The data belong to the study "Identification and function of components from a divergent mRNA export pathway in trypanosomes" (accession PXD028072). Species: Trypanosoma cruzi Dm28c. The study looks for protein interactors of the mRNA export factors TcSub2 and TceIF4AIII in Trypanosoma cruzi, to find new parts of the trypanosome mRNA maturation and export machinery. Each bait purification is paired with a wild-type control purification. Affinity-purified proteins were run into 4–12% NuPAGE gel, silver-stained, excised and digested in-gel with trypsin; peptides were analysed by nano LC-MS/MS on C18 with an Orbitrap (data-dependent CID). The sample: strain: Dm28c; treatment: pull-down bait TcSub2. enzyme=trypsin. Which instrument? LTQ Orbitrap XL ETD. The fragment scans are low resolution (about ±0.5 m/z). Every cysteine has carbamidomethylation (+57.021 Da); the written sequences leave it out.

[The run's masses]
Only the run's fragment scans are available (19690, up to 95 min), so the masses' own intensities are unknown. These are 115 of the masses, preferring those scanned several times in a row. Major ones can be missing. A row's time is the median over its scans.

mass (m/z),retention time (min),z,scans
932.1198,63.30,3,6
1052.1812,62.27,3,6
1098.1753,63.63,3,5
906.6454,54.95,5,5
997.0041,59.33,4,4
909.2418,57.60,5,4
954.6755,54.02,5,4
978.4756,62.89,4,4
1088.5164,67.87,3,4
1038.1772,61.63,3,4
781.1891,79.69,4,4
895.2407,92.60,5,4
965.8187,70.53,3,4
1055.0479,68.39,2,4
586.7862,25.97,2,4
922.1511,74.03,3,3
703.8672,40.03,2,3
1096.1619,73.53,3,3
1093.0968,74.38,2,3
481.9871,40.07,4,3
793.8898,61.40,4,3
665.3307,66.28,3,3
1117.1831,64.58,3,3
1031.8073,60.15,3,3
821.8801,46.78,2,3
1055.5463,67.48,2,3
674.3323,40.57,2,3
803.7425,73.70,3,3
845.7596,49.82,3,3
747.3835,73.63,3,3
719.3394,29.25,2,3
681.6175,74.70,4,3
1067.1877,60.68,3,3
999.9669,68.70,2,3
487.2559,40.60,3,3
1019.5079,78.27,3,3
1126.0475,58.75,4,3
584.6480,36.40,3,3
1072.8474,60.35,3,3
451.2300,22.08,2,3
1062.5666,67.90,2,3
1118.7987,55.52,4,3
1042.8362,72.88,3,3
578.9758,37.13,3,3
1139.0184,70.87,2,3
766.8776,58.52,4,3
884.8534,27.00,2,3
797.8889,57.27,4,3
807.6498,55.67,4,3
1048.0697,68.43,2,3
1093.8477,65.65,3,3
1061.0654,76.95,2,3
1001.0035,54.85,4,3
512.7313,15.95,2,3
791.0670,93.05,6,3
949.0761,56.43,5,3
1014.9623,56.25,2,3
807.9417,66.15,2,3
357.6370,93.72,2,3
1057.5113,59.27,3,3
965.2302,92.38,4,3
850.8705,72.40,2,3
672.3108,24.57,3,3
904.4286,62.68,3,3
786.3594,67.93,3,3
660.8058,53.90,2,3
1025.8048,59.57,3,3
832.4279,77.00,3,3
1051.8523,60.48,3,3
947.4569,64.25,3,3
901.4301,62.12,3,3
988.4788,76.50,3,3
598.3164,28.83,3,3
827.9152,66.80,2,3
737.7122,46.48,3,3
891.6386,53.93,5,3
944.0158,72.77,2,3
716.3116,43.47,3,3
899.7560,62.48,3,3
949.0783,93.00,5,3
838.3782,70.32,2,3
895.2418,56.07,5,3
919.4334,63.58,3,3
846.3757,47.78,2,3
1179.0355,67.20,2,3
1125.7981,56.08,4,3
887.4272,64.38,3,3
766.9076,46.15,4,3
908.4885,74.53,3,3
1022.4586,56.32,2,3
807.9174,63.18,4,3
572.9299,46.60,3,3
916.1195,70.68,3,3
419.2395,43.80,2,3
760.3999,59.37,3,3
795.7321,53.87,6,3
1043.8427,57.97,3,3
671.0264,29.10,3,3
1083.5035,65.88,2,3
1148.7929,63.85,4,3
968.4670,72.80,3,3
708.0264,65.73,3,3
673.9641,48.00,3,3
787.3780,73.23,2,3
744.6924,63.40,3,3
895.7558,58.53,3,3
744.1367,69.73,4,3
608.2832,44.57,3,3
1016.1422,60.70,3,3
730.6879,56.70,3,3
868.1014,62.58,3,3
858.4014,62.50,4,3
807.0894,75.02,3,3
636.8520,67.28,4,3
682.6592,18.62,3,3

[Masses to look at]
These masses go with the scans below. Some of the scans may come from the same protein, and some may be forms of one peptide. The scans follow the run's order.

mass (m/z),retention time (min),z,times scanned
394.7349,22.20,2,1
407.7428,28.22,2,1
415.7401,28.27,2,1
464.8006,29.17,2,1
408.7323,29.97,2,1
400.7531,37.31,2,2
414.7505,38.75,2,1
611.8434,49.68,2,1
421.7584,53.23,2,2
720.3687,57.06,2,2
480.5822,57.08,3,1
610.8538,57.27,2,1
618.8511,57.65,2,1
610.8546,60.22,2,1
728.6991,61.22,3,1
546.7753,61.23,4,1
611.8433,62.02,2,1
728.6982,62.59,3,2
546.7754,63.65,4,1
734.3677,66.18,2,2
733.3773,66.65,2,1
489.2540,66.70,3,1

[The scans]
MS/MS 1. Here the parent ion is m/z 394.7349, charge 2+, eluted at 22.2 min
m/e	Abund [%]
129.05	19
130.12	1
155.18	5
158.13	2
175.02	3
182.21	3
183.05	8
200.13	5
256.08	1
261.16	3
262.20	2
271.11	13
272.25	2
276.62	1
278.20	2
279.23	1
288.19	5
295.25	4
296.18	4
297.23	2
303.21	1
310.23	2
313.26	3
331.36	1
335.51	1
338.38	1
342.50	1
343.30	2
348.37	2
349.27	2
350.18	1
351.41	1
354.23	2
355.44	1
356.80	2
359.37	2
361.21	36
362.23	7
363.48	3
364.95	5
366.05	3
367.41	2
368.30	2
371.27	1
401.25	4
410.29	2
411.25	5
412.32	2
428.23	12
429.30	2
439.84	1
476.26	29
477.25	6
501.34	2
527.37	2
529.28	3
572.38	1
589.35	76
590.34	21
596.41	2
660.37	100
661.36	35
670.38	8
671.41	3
Rank 1: KALDVSR
Confidence: 99%
Could also be: none in contention
Protein: RNA helicase (TCDM_04204, V5B1V6)
What each peak is: y1 (175.02), b2-18 (182.21), b2-17 (183.05), b2 (200.13), b3-18 (295.25), b3 (313.26), y3 (361.21), y3 13C (362.23), b4-18 (410.29), b4-17 (411.25), b4 (428.23), b4 13C (429.30), y4 (476.26), y4 13C (477.25), y5 (589.35), y5 13C (590.34), y6 (660.37), y6 13C (661.36)

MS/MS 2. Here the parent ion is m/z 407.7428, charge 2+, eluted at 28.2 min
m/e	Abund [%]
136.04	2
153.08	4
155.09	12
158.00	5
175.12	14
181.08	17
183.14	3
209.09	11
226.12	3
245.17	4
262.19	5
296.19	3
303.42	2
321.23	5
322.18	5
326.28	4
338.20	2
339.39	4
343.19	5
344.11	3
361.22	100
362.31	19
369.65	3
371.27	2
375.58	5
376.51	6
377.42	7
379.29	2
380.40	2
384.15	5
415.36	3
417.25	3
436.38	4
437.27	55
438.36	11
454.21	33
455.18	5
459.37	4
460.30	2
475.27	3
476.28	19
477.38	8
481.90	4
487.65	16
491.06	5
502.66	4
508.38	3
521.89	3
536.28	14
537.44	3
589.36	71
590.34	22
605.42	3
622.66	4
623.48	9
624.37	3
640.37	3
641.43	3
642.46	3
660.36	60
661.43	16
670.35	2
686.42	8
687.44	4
Relative to scan 1, this peptide measures about 26.02 Da heavier. The peaks in common include scan 1's y1, y3, y4, y5 and y6. Moved by the same mass: scan 1's b2 to 226.12, b4 to 454.21.
Rank 1: (+26.02)-KALDVSR
Confidence: 90%
Could also be: none in contention
Protein: RNA helicase (TCDM_04204, V5B1V6)
What each peak is: b1 (155.09), y1 (175.12), b2-17 (209.09), b2 (226.12), y2-17 (245.17), y2 (262.19), b3-18 (321.23), b3-17 (322.18), y3-18 (343.19), y3 (361.22), y3 13C (362.31), b4-17 (437.27), b4-17 13C (438.36), b4 (454.21), b4 13C (455.18), y4 (476.28), y4 13C (477.38), b5-17 (536.28), b5-17 13C (537.44), y5 (589.36), y5 13C (590.34), b6 (640.37), y6 (660.36), y6 13C (661.43)

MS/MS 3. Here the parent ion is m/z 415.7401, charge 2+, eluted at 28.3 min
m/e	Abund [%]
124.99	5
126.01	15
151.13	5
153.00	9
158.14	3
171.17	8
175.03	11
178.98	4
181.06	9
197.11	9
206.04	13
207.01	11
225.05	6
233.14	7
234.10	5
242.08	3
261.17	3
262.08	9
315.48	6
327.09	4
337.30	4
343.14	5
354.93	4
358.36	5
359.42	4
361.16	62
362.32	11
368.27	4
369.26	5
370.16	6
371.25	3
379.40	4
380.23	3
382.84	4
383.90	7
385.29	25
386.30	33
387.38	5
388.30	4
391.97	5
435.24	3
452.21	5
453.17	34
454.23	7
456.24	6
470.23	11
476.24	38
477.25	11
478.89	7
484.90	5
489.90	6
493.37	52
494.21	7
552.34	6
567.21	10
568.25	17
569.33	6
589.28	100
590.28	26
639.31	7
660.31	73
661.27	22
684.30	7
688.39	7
Against scan 1, this peptide measures about 42.01 Da heavier. Recurring here: that scan's y1, y3, y4, y5 and y6. Moved by the same mass: scan 1's b2 to 242.08, b4 to 470.23.
Rank 1: (+42.01)-KALDVSR
Confidence: 90%
Could also be: none in contention
Protein: RNA helicase (TCDM_04204, V5B1V6)
What each peak is: b1 (171.17), y1 (175.03), b2-17 (225.05), b2 (242.08), y2 (262.08), a3 (327.09), y3-18 (343.14), y3 (361.16), y3 13C (362.32), b4-18 (452.21), b4-17 (453.17), b4-17 13C (454.23), b4 (470.23), y4 (476.24), y4 13C (477.25), b5-17 (552.34), y5 (589.28), y5 13C (590.28), b6-17 (639.31), y6 (660.31), y6 13C (661.27)

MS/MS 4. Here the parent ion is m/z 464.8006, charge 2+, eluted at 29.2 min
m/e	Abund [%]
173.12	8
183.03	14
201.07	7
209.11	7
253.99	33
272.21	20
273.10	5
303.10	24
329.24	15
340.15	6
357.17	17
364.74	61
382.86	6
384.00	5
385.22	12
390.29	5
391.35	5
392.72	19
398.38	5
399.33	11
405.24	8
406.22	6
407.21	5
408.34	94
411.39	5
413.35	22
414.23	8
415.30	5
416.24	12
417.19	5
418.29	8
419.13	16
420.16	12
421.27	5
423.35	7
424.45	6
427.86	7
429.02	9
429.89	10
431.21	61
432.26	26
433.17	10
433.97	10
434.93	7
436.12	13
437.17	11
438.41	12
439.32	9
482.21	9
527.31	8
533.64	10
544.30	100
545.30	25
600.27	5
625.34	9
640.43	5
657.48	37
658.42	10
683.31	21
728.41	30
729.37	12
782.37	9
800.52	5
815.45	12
Rank 1: LSALIQRK
Confidence: 98%
Could also be: none in contention
Protein: RNA helicase (TCDM_04204, V5B1V6)
What each peak is: a2 (173.12), b2-18 (183.03), b2 (201.07), b3 (272.21), y2 (303.10), y5(2+) (329.24), a4 (357.17), y6(2+) (364.74), b4 (385.22), y7(2+) (408.34), y3 (431.21), y4-17 (527.31), y4 (544.30), y4 13C (545.30), y5-17 (640.43), y5 (657.48), y5 13C (658.42), y6 (728.41), y6 13C (729.37), b7 (782.37), y7 (815.45)

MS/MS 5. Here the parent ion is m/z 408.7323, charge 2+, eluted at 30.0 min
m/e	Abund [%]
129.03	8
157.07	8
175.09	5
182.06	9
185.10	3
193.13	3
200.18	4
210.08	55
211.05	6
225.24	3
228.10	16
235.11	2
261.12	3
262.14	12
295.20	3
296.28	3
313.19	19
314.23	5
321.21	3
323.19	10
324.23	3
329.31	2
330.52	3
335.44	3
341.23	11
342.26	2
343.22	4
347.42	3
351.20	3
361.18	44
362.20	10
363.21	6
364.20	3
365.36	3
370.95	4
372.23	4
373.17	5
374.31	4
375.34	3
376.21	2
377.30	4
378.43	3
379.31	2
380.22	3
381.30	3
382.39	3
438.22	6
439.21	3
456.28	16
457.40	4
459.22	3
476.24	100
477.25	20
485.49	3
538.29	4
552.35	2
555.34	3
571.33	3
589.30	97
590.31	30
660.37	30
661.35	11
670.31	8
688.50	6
Compared with scan 1, this peptide measures about 27.99 Da heavier. The peaks in common include scan 1's y1, y3, y4, y5 and y6. Shifted by that mass: scan 1's b2 to 228.10, b3 to 341.23, b4 to 456.28.
Rank 1: (+27.99)-KALDVSR
Confidence: 80%
Could also be: K(+27.99)ALDVSR (prob. 5%)
These differ only in where the modification sits.
Protein: RNA helicase (TCDM_04204, V5B1V6)
What each peak is under the best match: a1 (129.03), y1 (175.09), a2 (200.18), b2-18 (210.08), b2 (228.10), y2 (262.14), a3 (313.19), b3-18 (323.19), b3 (341.23), y3-18 (343.22), y3 (361.18), y3 13C (362.20), b4-18 (438.22), b4 (456.28), b4 13C (457.40), y4-17 (459.22), y4 (476.24), y4 13C (477.25), b5-17 (538.29), b5 (555.34), y5-18 (571.33), y5 (589.30), y5 13C (590.31), y6 (660.37), y6 13C (661.35)

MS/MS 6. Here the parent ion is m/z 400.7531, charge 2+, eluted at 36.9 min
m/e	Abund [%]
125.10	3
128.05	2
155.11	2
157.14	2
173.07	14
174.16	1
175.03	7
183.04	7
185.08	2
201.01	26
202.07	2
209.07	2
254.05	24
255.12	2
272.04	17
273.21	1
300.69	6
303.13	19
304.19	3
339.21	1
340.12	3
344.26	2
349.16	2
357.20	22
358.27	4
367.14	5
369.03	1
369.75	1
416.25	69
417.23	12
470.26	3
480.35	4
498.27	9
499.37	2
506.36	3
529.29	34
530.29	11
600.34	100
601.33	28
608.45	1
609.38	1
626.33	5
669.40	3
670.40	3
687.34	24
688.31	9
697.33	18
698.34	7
Against scan 4, the neutral mass is about 128.09 Da lighter. Recurring here: that scan's b2 and b3. Shifted by that mass: scan 4's y2 to 175.03 (y1 here), y3 to 303.13 (y2 here), y4 to 416.25 (y3 here), y5 to 529.29 (y4 here), y6 to 600.34 (y5 here).
Rank 1: LSALIQR
Confidence: 99%
Could also be: none in contention
Protein: RNA helicase (TCDM_04204, V5B1V6)
What each peak is: a2 (173.07), y1 (175.03), b2-18 (183.04), b2 (201.01), b3-18 (254.05), b3 (272.04), y5(2+) (300.69), y2 (303.13), y6(2+) (344.26), a4 (357.20), b4-18 (367.14), y3 (416.25), y3 13C (417.23), a5 (470.26), b5-18 (480.35), b5 (498.27), b5 13C (499.37), y4 (529.29), y4 13C (530.29), y5 (600.34), y5 13C (601.33), b6 (626.33), y6-18 (669.40), y6 (687.34), y6 13C (688.31)

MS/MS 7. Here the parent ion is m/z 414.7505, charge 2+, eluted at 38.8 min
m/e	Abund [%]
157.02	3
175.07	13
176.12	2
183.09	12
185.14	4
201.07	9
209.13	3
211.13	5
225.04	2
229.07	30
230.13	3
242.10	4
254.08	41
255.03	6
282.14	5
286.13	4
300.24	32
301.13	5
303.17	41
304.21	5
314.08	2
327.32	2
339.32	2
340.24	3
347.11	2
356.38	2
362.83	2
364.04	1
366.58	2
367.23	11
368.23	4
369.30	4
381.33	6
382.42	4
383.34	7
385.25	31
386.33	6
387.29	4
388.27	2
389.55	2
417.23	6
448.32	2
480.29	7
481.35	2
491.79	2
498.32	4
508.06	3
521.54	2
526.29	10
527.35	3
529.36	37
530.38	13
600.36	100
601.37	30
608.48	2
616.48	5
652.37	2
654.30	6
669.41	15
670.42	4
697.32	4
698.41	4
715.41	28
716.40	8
Compared with scan 6, this peptide measures about 27.99 Da heavier. Shared peaks include scan 6's y1, y2, y4 and y5. Shifted by that mass: that scan's b2 to 229.07, b3 to 300.24, b5 to 526.29, b6 to 654.30, y6 to 715.41.
Rank 1: LS(+27.99)ALIQR
Confidence: 85%
Could also be: other (prob. 15%)
Protein: RNA helicase (TCDM_04204, V5B1V6)
What each peak is: y1 (175.07), a2 (201.07), b2-18 (211.13), b2 (229.07), b3-18 (282.14), y2-17 (286.13), b3 (300.24), y2 (303.17), a5 (498.32), b5 (526.29), b5 13C (527.35), y4 (529.36), y4 13C (530.38), y5 (600.36), y5 13C (601.37), b6 (654.30), y6-18 (697.32), y6-17 (698.41), y6 (715.41), y6 13C (716.40)

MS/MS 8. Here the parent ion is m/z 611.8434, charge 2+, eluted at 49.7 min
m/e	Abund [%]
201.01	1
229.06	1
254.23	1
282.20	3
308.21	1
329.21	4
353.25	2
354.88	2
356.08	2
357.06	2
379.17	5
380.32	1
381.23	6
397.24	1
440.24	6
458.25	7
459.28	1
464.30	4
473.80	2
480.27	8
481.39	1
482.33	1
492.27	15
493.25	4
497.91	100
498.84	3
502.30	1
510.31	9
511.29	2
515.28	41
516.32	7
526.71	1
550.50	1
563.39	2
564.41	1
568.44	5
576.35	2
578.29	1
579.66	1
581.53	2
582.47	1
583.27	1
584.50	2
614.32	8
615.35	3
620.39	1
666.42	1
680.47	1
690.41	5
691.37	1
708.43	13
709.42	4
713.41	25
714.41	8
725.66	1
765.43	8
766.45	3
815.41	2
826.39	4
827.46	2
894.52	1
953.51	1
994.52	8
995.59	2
Rank 1: EVPAIVVGT(+27.99)PGR
Confidence: 90%
Could also be: none in contention
Protein: RNA helicase (TCDM_04204, V5B1V6)
What each peak is: y3 (329.21), b4-18 (379.17), b4-18 13C (380.32), y4 (458.25), y4 13C (459.28), b5-18 (492.27), y10(2+) (497.91), b5 (510.31), b5 13C (511.29), y5 (515.28), y5 13C (516.32), y6 (614.32), y6 13C (615.35), b7-18 (690.41), b7-18 13C (691.37), b7 (708.43), b7 13C (709.42), y7 (713.41), y7 13C (714.41), b8 (765.43), b8 13C (766.45), y8 (826.39), y8 13C (827.46), y10 (994.52), y10 13C (995.59)

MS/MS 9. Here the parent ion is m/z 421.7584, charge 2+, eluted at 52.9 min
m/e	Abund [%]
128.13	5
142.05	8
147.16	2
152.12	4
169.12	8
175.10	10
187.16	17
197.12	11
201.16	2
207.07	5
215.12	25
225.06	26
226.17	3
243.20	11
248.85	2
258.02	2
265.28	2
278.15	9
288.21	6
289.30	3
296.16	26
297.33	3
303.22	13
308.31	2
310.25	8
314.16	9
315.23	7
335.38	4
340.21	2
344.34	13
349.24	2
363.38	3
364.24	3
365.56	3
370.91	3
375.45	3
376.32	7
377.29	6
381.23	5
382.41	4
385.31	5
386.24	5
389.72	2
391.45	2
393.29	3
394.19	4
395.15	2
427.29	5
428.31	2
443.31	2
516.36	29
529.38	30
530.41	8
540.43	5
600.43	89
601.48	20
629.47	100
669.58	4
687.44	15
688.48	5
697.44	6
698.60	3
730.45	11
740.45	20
Against scan 6, this peptide measures about 42.01 Da heavier. The peaks in common include scan 6's y1, y2, y4, y5, y6 and y6(2+). Moved by the same mass: that scan's b2 to 243.20, b3 to 314.16, b5 to 540.43.
Rank 1: (+42.01)-LSALIQR
Confidence: 85%
Could also be: other (prob. 15%)
Protein: RNA helicase (TCDM_04204, V5B1V6)
What each peak is: a1 (128.13), y1 (175.10), a2 (215.12), b2-18 (225.06), b2 (243.20), b3-18 (296.16), y2 (303.22), b3 (314.16), y6(2+) (344.34), b4 (427.29), b4 13C (428.31), y4 (529.38), y4 13C (530.41), b5 (540.43), y5 (600.43), y5 13C (601.48), y6 (687.44), y6 13C (688.48)

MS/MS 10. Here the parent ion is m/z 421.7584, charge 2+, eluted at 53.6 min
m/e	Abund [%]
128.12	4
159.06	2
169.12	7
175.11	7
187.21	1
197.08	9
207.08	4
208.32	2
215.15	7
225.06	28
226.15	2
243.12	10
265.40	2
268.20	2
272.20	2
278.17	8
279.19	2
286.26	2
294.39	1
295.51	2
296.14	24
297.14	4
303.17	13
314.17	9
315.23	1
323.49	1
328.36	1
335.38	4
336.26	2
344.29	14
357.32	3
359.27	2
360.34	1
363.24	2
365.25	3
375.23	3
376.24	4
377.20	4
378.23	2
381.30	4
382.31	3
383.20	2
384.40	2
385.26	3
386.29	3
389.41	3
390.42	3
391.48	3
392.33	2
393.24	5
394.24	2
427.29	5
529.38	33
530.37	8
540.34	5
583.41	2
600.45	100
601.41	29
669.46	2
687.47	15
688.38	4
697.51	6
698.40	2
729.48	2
Same precursor as scan 9. The peaks in common include that scan's b4, b5, y1, y2, y4, y5, y6 and y6(2+).
Rank 1: (+42.01)-LSALIQR
Confidence: 80%
Could also be: other (prob. 20%)
Protein: RNA helicase (TCDM_04204, V5B1V6), if the peptide is right
What each peak is: a1 (128.12), y1 (175.11), a2 (215.15), b2-18 (225.06), b2 (243.12), b3-18 (296.14), y2 (303.17), b3 (314.17), y6(2+) (344.29), b4 (427.29), y4 (529.38), y4 13C (530.37), b5 (540.34), y5 (600.45), y5 13C (601.41), y6 (687.47), y6 13C (688.38)

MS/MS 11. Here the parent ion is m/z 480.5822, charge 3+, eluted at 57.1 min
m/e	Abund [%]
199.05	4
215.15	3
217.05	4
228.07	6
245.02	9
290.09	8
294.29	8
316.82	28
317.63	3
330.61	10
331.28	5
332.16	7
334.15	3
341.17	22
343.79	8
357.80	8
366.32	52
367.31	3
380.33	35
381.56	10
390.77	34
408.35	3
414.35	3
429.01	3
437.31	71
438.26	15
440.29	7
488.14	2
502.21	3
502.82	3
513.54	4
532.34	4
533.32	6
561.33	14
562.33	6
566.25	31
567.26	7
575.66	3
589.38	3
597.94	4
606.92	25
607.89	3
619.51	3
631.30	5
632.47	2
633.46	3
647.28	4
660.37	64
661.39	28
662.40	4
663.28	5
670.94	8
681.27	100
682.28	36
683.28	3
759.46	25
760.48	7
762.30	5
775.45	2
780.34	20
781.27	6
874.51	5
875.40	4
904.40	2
Rank 1: VKWFVVDEFDR
Confidence: 99%
Could also be: none in contention
Protein: RNA helicase (TCDM_04204, V5B1V6)
What each peak is: b2 (228.07), y2 (290.09), b5(2+) (330.61), y5(2+) (341.17), b6(2+) (380.33), y6(2+) (390.77), b3 (414.35), y3 (437.31), y3 13C (438.26), y7(2+) (440.29), b8(2+) (502.21), b4 (561.33), b4 13C (562.33), y4 (566.25), y4 13C (567.26), y9(2+) (606.92), b10(2+) (633.46), b5 (660.37), b5 13C (661.39), y5-18 (663.28), y10(2+) (670.94), y5 (681.27), y5 13C (682.28), b6 (759.46), b6 13C (760.48), y6 (780.34), y6 13C (781.27), b7 (874.51)

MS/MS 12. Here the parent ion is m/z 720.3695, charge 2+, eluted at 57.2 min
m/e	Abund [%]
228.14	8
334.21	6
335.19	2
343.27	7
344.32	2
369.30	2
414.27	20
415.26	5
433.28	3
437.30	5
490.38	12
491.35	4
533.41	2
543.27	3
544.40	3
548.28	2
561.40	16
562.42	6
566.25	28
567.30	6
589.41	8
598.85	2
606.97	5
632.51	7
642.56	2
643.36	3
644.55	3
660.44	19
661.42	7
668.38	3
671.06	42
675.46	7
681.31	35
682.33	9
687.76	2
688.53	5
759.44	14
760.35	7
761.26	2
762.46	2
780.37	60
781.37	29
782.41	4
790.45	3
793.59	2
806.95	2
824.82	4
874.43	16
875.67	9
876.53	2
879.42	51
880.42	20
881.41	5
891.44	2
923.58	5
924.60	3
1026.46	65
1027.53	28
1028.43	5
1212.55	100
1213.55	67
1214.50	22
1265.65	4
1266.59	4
The same neutral mass as scan 11, in a different charge state and at about the same time. Shared peaks include scan 11's b6, b7, y3, y4, y5, y6, y9(2+) and y10(2+).
Rank 1: VKWFVVDEFDR
Confidence: 99%
Could also be: none in contention
Protein: RNA helicase (TCDM_04204, V5B1V6)
What each peak is: b2 (228.14), b3 (414.27), b3 13C (415.26), y3 (437.30), a4 (533.41), b4-18 (543.27), y4-18 (548.28), b4 (561.40), b4 13C (562.42), y4 (566.25), y4 13C (567.30), y9(2+) (606.97), b5-17 (643.36), b5 (660.44), b5 13C (661.42), y10(2+) (671.06), y5 (681.31), y5 13C (682.33), b6 (759.44), b6 13C (760.35), y6 (780.37), y6 13C (781.37), b7 (874.43), y7 (879.42), y7 13C (880.42), y8 (1026.46), y8 13C (1027.53), y9 (1212.55), y9 13C (1213.55), b10 (1265.65), b10 13C (1266.59)

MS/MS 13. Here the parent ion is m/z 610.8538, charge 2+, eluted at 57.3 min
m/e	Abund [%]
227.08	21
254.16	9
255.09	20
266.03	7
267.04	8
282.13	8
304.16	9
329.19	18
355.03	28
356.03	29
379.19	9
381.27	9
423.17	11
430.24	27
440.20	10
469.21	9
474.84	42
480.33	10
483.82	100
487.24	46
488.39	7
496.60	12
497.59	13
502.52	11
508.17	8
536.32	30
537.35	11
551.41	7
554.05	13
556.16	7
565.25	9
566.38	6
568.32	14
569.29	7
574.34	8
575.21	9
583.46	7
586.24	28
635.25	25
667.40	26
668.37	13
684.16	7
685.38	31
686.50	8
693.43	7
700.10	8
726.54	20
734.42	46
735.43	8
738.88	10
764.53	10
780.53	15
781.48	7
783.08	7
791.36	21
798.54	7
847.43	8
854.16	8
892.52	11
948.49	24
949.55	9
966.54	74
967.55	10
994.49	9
Rank 1: (+26.02)-EVPAIVVGTPGR
Confidence: 90%
Could also be: none in contention
Protein: RNA helicase (TCDM_04204, V5B1V6)
What each peak is: a2 (227.08), b2 (255.09), y3 (329.19), b4 (423.17), y4 (430.24), y5-18 (469.21), y10-18(2+) (474.84), y10(2+) (483.82), y5 (487.24), y5 13C (488.39), b5 (536.32), b5 13C (537.35), y6-18 (568.32), y6 (586.24), b6 (635.25), y7-18 (667.40), y7 (685.38), y7 13C (686.50), b7 (734.42), b7 13C (735.43), b8 (791.36), y8 (798.54), b9 (892.52), y10-18 (948.49), y10 (966.54), y10 13C (967.55)

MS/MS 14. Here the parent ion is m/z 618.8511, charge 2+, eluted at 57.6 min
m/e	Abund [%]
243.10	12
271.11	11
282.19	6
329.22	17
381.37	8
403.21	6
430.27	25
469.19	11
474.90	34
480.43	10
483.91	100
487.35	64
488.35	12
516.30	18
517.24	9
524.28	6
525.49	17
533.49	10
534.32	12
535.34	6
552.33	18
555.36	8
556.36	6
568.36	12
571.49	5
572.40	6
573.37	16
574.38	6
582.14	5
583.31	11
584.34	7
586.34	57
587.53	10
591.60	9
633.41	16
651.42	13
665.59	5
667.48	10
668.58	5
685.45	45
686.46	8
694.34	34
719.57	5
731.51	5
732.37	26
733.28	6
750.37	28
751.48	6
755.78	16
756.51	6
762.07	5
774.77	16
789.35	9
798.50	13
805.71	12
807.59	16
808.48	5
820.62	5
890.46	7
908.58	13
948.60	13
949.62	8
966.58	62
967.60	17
Relative to scan 13, this peptide measures about 15.99 Da heavier. Shared peaks include scan 13's y3, y4, y5, y6, y7, y8, y10 and y10(2+). Shifted by that mass: scan 13's b2 to 271.11, b5 to 552.33, b6 to 651.42, b7 to 750.37, b8 to 807.59.
Rank 1: (+42.01)-EVPAIVVGTPGR
Confidence: 85%
Could also be: other (prob. 15%)
Protein: RNA helicase (TCDM_04204, V5B1V6)
What each peak is: a2 (243.10), b2 (271.11), y3 (329.22), y4 (430.27), y10-18(2+) (474.90), y10(2+) (483.91), y5 (487.35), y5 13C (488.35), y11(2+) (533.49), b5-18 (534.32), b5 (552.33), y6-18 (568.36), y6 (586.34), y6 13C (587.53), b6-18 (633.41), b6 (651.42), y7 (685.45), y7 13C (686.46), b7-18 (732.37), b7-18 13C (733.28), b7 (750.37), b7 13C (751.48), y8 (798.50), b8 (807.59), b8 13C (808.48), b9-18 (890.46), b9 (908.58), y10-18 (948.60), y10-18 13C (949.62), y10 (966.58), y10 13C (967.60)

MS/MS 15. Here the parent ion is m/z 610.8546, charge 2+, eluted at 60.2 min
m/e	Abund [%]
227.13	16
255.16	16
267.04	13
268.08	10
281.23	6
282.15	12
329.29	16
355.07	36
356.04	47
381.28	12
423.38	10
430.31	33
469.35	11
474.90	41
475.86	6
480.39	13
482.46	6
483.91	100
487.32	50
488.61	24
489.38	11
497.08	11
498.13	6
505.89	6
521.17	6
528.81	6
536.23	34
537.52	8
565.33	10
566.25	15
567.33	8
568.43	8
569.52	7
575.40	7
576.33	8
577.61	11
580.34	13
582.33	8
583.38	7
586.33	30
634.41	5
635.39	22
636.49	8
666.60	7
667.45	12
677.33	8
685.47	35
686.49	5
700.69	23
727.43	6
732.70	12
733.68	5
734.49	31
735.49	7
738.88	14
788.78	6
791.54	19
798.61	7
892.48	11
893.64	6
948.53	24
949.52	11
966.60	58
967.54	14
The same precursor as scan 13, but 3 min later. The peaks in common include that scan's y3, y4, y5, y6, y7, y8, y10 and y10(2+).
Rank 1: (+26.02)-EVPAIVVGTPGR
Confidence: 90%
Could also be: none in contention
Protein: RNA helicase (TCDM_04204, V5B1V6)
What each peak is: a2 (227.13), b2 (255.16), y3 (329.29), b4 (423.38), y4 (430.31), y10(2+) (483.91), y5 (487.32), b5 (536.23), y6 (586.33), b6 (635.39), b6 13C (636.49), y7-18 (667.45), y7 (685.47), y7 13C (686.49), b7 (734.49), b7 13C (735.49), b8 (791.54), y8 (798.61), b9 (892.48), b9 13C (893.64), y10 (966.60), y10 13C (967.54)

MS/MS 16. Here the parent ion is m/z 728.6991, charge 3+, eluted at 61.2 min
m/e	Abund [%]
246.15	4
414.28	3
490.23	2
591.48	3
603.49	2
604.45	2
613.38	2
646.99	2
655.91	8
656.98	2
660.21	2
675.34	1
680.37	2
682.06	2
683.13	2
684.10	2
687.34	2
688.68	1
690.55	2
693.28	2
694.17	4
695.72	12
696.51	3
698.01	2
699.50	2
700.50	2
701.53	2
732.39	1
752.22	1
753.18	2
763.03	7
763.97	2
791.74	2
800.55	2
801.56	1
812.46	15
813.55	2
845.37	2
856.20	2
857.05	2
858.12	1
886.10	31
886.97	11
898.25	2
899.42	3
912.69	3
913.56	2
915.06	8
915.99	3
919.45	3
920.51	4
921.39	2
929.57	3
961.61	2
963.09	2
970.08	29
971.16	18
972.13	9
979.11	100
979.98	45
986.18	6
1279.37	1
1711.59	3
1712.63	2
Relative to scan 11, this peptide measures about 744.35 Da heavier. Recurring here: scan 11's b3. Moved by the same mass, divided by the ion's charge: scan 11's y6(2+) to 763.03 (y12(2+) here), y7(2+) to 812.46 (y13(2+) here), y9(2+) to 979.11 (y15(2+) here).
Rank 1: VKWFVVDEFDRCLEDVK
Confidence: 99%
Could also be: none in contention
Protein: RNA helicase (TCDM_04204, V5B1V6)
What each peak is: y2 (246.15), b3 (414.28), y4 (490.23), y9(2+) (591.48), y10(2+) (655.91), y16(3+) (695.72), y12(2+) (763.03), y13(2+) (812.46), y14(2+) (886.10), b14(2+) (912.69), y7 (919.45), b15(2+) or y15-18(2+) (970.08), y15(2+) (979.11)

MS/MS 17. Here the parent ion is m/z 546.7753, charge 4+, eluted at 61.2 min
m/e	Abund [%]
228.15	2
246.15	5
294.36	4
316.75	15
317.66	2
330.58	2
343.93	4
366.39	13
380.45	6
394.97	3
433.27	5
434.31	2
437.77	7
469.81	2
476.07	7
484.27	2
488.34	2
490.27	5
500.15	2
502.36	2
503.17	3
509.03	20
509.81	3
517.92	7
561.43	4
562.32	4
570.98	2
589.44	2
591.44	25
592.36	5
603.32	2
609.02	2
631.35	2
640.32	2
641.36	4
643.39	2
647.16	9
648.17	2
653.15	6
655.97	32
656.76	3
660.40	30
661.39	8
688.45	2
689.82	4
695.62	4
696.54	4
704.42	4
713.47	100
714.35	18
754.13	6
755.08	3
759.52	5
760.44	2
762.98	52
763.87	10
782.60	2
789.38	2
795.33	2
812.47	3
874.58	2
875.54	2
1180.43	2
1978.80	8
The same neutral mass as scan 16, at another charge and at about the same time. Shared peaks include that scan's y2, y4, y9(2+), y10(2+), y12(2+) and y13(2+).
Rank 1: VKWFVVDEFDRCLEDVK
Confidence: 99%
Could also be: none in contention
Protein: RNA helicase (TCDM_04204, V5B1V6)
What each peak is: y2 (246.15), b6(2+) (380.45), y4 (490.27), b8(2+) (502.36), y12(3+) or y8-18(2+) (509.03), y8(2+) (517.92), b4 (561.43), y9(2+) (591.44), y5 (603.32), y10(2+) (655.97), b5 (660.40), b5 13C (661.39), y11-18(2+) (704.42), y11(2+) (713.47), b6 (759.52), b6 13C (760.44), y12(2+) (762.98), y13(2+) (812.47), b7 (874.58)

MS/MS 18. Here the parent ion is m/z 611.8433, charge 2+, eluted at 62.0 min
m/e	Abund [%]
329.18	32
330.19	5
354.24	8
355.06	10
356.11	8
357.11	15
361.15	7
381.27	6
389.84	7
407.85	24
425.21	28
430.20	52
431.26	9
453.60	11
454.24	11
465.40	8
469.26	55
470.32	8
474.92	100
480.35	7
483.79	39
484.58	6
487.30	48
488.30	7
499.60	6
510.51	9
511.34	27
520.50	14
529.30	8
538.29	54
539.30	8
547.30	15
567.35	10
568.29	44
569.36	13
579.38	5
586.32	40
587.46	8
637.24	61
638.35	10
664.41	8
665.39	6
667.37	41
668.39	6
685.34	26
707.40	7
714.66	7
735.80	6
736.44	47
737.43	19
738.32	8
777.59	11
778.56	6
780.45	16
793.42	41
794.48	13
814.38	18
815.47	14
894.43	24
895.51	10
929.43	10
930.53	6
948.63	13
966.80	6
Relative to scan 15, this peptide measures about 1.98 Da heavier. The peaks in common include that scan's y3, y4, y5, y6, y7 and y10(2+).
Rank 1: (+27.99)-EVPAIVVGTPGR
Confidence: 90%
Could also be: none in contention
Protein: RNA helicase (TCDM_04204, V5B1V6)
What each peak is: y3 (329.18), b3 (354.24), b4 (425.21), y4 (430.20), y4 13C (431.26), y5-18 (469.26), y10(2+) (483.79), y5 (487.30), y5 13C (488.30), b5 (538.29), b5 13C (539.30), y6 (586.32), y6 13C (587.46), b6 (637.24), b6 13C (638.35), y7 (685.34), b7 (736.44), b7 13C (737.43), y8-18 (780.45), b8 (793.42), b8 13C (794.48), b9 (894.43), b9 13C (895.51)

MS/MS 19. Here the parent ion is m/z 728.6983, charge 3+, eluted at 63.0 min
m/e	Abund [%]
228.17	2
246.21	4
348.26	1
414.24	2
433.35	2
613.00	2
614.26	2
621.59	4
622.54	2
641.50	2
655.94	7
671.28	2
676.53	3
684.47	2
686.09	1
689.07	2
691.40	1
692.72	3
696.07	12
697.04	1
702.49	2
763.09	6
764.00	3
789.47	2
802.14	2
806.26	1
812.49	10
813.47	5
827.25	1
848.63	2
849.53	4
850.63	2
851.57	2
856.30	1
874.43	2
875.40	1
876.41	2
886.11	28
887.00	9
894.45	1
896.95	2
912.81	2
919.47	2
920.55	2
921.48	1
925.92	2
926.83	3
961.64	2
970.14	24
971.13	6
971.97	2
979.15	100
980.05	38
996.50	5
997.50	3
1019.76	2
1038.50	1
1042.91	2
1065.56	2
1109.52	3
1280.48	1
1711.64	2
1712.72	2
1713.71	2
Same neutral mass as scan 17, in a different charge state, but 2 min later. The peaks in common include that scan's y2, y10(2+), y12(2+) and y13(2+).
Rank 1: VKWFVVDEFDRCLEDVK
Confidence: 99%
Could also be: none in contention
Protein: RNA helicase (TCDM_04204, V5B1V6)
What each peak is: y2 (246.21), b3 (414.24), y10(2+) (655.94), y16(3+) (696.07), y12(2+) (763.09), y13(2+) (812.49), y14(2+) (886.11), b14(2+) (912.81), b15(2+) or y15-18(2+) (970.14), y15(2+) (979.15), b16(2+) (1019.76)

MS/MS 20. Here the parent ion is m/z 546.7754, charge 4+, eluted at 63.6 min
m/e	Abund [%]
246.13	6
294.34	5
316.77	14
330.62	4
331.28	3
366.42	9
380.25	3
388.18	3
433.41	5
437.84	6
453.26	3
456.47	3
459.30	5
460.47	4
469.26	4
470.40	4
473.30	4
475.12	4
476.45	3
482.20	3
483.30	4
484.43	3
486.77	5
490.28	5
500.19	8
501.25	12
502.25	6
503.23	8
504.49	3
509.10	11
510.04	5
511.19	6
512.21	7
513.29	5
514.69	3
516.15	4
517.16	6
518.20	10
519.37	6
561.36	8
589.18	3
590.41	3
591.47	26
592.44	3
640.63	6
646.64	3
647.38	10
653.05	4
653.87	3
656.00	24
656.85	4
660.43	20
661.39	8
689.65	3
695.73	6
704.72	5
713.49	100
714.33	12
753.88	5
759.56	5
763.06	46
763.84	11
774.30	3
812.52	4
Same precursor as scan 17, but 2 min later. The peaks in common include scan 17's b5, b6, y4, y8(2+), y9(2+), y10(2+), y11(2+) and y12(2+).
Rank 1: VKWFVVDEFDRCLEDVK
Confidence: 99%
Could also be: none in contention
Protein: RNA helicase (TCDM_04204, V5B1V6)
What each peak is: y4 (490.28), y12(3+) or y8-18(2+) (509.10), y8(2+) (518.20), b4 (561.36), y9(2+) (591.47), y10(2+) (656.00), b5 (660.43), b5 13C (661.39), y11(2+) (713.49), b6 (759.56), y12(2+) (763.06)

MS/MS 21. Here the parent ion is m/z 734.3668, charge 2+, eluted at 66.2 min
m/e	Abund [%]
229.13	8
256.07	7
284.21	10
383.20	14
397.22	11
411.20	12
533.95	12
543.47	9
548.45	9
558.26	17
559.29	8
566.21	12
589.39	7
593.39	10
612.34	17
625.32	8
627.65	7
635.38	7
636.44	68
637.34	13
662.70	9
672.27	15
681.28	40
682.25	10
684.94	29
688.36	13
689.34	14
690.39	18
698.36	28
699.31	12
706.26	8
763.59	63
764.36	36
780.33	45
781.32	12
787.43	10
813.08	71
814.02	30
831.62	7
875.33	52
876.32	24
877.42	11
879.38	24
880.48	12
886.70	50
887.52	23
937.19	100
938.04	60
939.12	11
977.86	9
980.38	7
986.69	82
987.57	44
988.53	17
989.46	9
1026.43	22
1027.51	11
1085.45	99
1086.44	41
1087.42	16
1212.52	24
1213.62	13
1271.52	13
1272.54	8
Compared with scan 11, the neutral mass is about 27.99 Da heavier. The peaks in common include scan 11's y4, y5 and y6. Moved by the same mass, divided by the ion's charge: that scan's b2 to 256.07, b4 to 589.39, b5 to 688.36, b6 to 787.43, y10(2+) to 684.94.
Rank 1: VK(+27.99)WFVVDEFDR
Confidence: 65%
Could also be: (+27.99)-VKWFVVDEFDR (prob. 20%)
These differ only in where the modification sits.
Protein: RNA helicase (TCDM_04204, V5B1V6)
What each peak is under the best match: b2 (256.07), y4 (566.21), b4 (589.39), y5 (681.28), y5 13C (682.25), y10(2+) (684.94), b5 (688.36), y6 (780.33), y6 13C (781.32), b6 (787.43), y7 (879.38), y7 13C (880.48), y8 (1026.43), y8 13C (1027.51), y9 (1212.52), y9 13C (1213.62)

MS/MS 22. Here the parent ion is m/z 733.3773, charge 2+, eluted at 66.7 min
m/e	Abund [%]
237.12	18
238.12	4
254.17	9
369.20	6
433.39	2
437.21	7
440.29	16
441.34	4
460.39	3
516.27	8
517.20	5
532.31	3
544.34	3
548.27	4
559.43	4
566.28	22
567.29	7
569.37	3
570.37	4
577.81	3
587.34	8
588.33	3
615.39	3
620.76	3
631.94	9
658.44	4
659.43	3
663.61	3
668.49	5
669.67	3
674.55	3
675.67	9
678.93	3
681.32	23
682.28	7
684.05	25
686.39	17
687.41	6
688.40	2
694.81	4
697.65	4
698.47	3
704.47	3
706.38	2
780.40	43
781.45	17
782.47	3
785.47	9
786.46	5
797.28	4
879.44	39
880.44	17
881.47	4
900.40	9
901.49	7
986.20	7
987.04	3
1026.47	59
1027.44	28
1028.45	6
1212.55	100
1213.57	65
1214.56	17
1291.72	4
Rank 1: not identified

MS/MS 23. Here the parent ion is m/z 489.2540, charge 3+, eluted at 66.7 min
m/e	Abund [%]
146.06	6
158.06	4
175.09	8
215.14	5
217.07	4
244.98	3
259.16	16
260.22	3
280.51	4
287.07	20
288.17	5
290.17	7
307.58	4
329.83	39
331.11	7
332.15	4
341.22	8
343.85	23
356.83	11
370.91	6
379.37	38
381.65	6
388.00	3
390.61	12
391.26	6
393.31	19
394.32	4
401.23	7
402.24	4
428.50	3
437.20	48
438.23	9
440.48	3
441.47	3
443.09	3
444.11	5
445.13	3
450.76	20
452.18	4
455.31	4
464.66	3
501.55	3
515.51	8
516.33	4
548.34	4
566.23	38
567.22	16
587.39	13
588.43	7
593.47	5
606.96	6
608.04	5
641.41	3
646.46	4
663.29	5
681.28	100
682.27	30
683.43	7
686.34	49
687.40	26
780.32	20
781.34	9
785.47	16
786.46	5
Against scan 11, this peptide measures about 26.02 Da heavier. Recurring here: that scan's y2, y3, y4, y5, y5(2+), y6, y6(2+) and y9(2+). Moved by the same mass, divided by the ion's charge: scan 11's b4 to 587.39, b5 to 686.34, b5(2+) to 343.85, b6 to 785.47, b6(2+) to 393.31.
Rank 1: (+26.02)-VKWFVVDEFDR
Confidence: 85%
Could also be: other (prob. 15%)
Protein: RNA helicase (TCDM_04204, V5B1V6)
What each peak is: y1-17 (158.06), y1 (175.09), y2 (290.17), y5(2+) (341.22), b5(2+) (343.85), y6(2+) (390.61), b6(2+) (393.31), y3 (437.20), y3 13C (438.23), b7(2+) (450.76), y4 (566.23), y4 13C (567.22), b4 (587.39), b4 13C (588.43), y9(2+) (606.96), y5 (681.28), y5 13C (682.27), b5 (686.34), b5 13C (687.40), y6 (780.32), y6 13C (781.34), b6 (785.47), b6 13C (786.46)

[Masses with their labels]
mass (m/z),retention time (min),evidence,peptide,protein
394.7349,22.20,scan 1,KALDVSR,RNA helicase (V5B1V6)
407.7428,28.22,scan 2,(+26.02)-KALDVSR,RNA helicase (V5B1V6)
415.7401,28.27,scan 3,(+42.01)-KALDVSR,RNA helicase (V5B1V6)
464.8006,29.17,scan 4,LSALIQRK,RNA helicase (V5B1V6)
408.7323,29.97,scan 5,(+27.99)-KALDVSR (site uncertain),RNA helicase (V5B1V6)
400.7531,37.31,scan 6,LSALIQR,RNA helicase (V5B1V6)
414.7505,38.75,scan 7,LS(+27.99)ALIQR,RNA helicase (V5B1V6)
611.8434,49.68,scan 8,EVPAIVVGT(+27.99)PGR,RNA helicase (V5B1V6)
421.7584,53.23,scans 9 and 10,(+42.01)-LSALIQR,RNA helicase (V5B1V6)
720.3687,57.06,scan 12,VKWFVVDEFDR,RNA helicase (V5B1V6)
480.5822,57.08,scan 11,VKWFVVDEFDR,RNA helicase (V5B1V6)
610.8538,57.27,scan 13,(+26.02)-EVPAIVVGTPGR,RNA helicase (V5B1V6)
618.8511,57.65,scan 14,(+42.01)-EVPAIVVGTPGR,RNA helicase (V5B1V6)
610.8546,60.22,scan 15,(+26.02)-EVPAIVVGTPGR,RNA helicase (V5B1V6)
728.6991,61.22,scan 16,VKWFVVDEFDRCLEDVK,RNA helicase (V5B1V6)
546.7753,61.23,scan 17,VKWFVVDEFDRCLEDVK,RNA helicase (V5B1V6)
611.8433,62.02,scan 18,(+27.99)-EVPAIVVGTPGR,RNA helicase (V5B1V6)
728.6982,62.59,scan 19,VKWFVVDEFDRCLEDVK,RNA helicase (V5B1V6)
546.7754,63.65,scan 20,VKWFVVDEFDRCLEDVK,RNA helicase (V5B1V6)
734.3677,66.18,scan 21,VK(+27.99)WFVVDEFDR (site uncertain),RNA helicase (V5B1V6)
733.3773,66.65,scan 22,unlabelled,-
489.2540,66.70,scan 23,(+26.02)-VKWFVVDEFDR,RNA helicase (V5B1V6)

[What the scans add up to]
- Scans 1, 2, 3, 4, 5, 6, 7, 8, 9, 11, 12, 13, 14, 15, 16, 17, 18, 19, 20, 21 and 23: 6 peptides of RNA helicase (TCDM_04204, V5B1V6). These scans cover residues 160-202 of its 436 residues. Scan 10 may belong here too.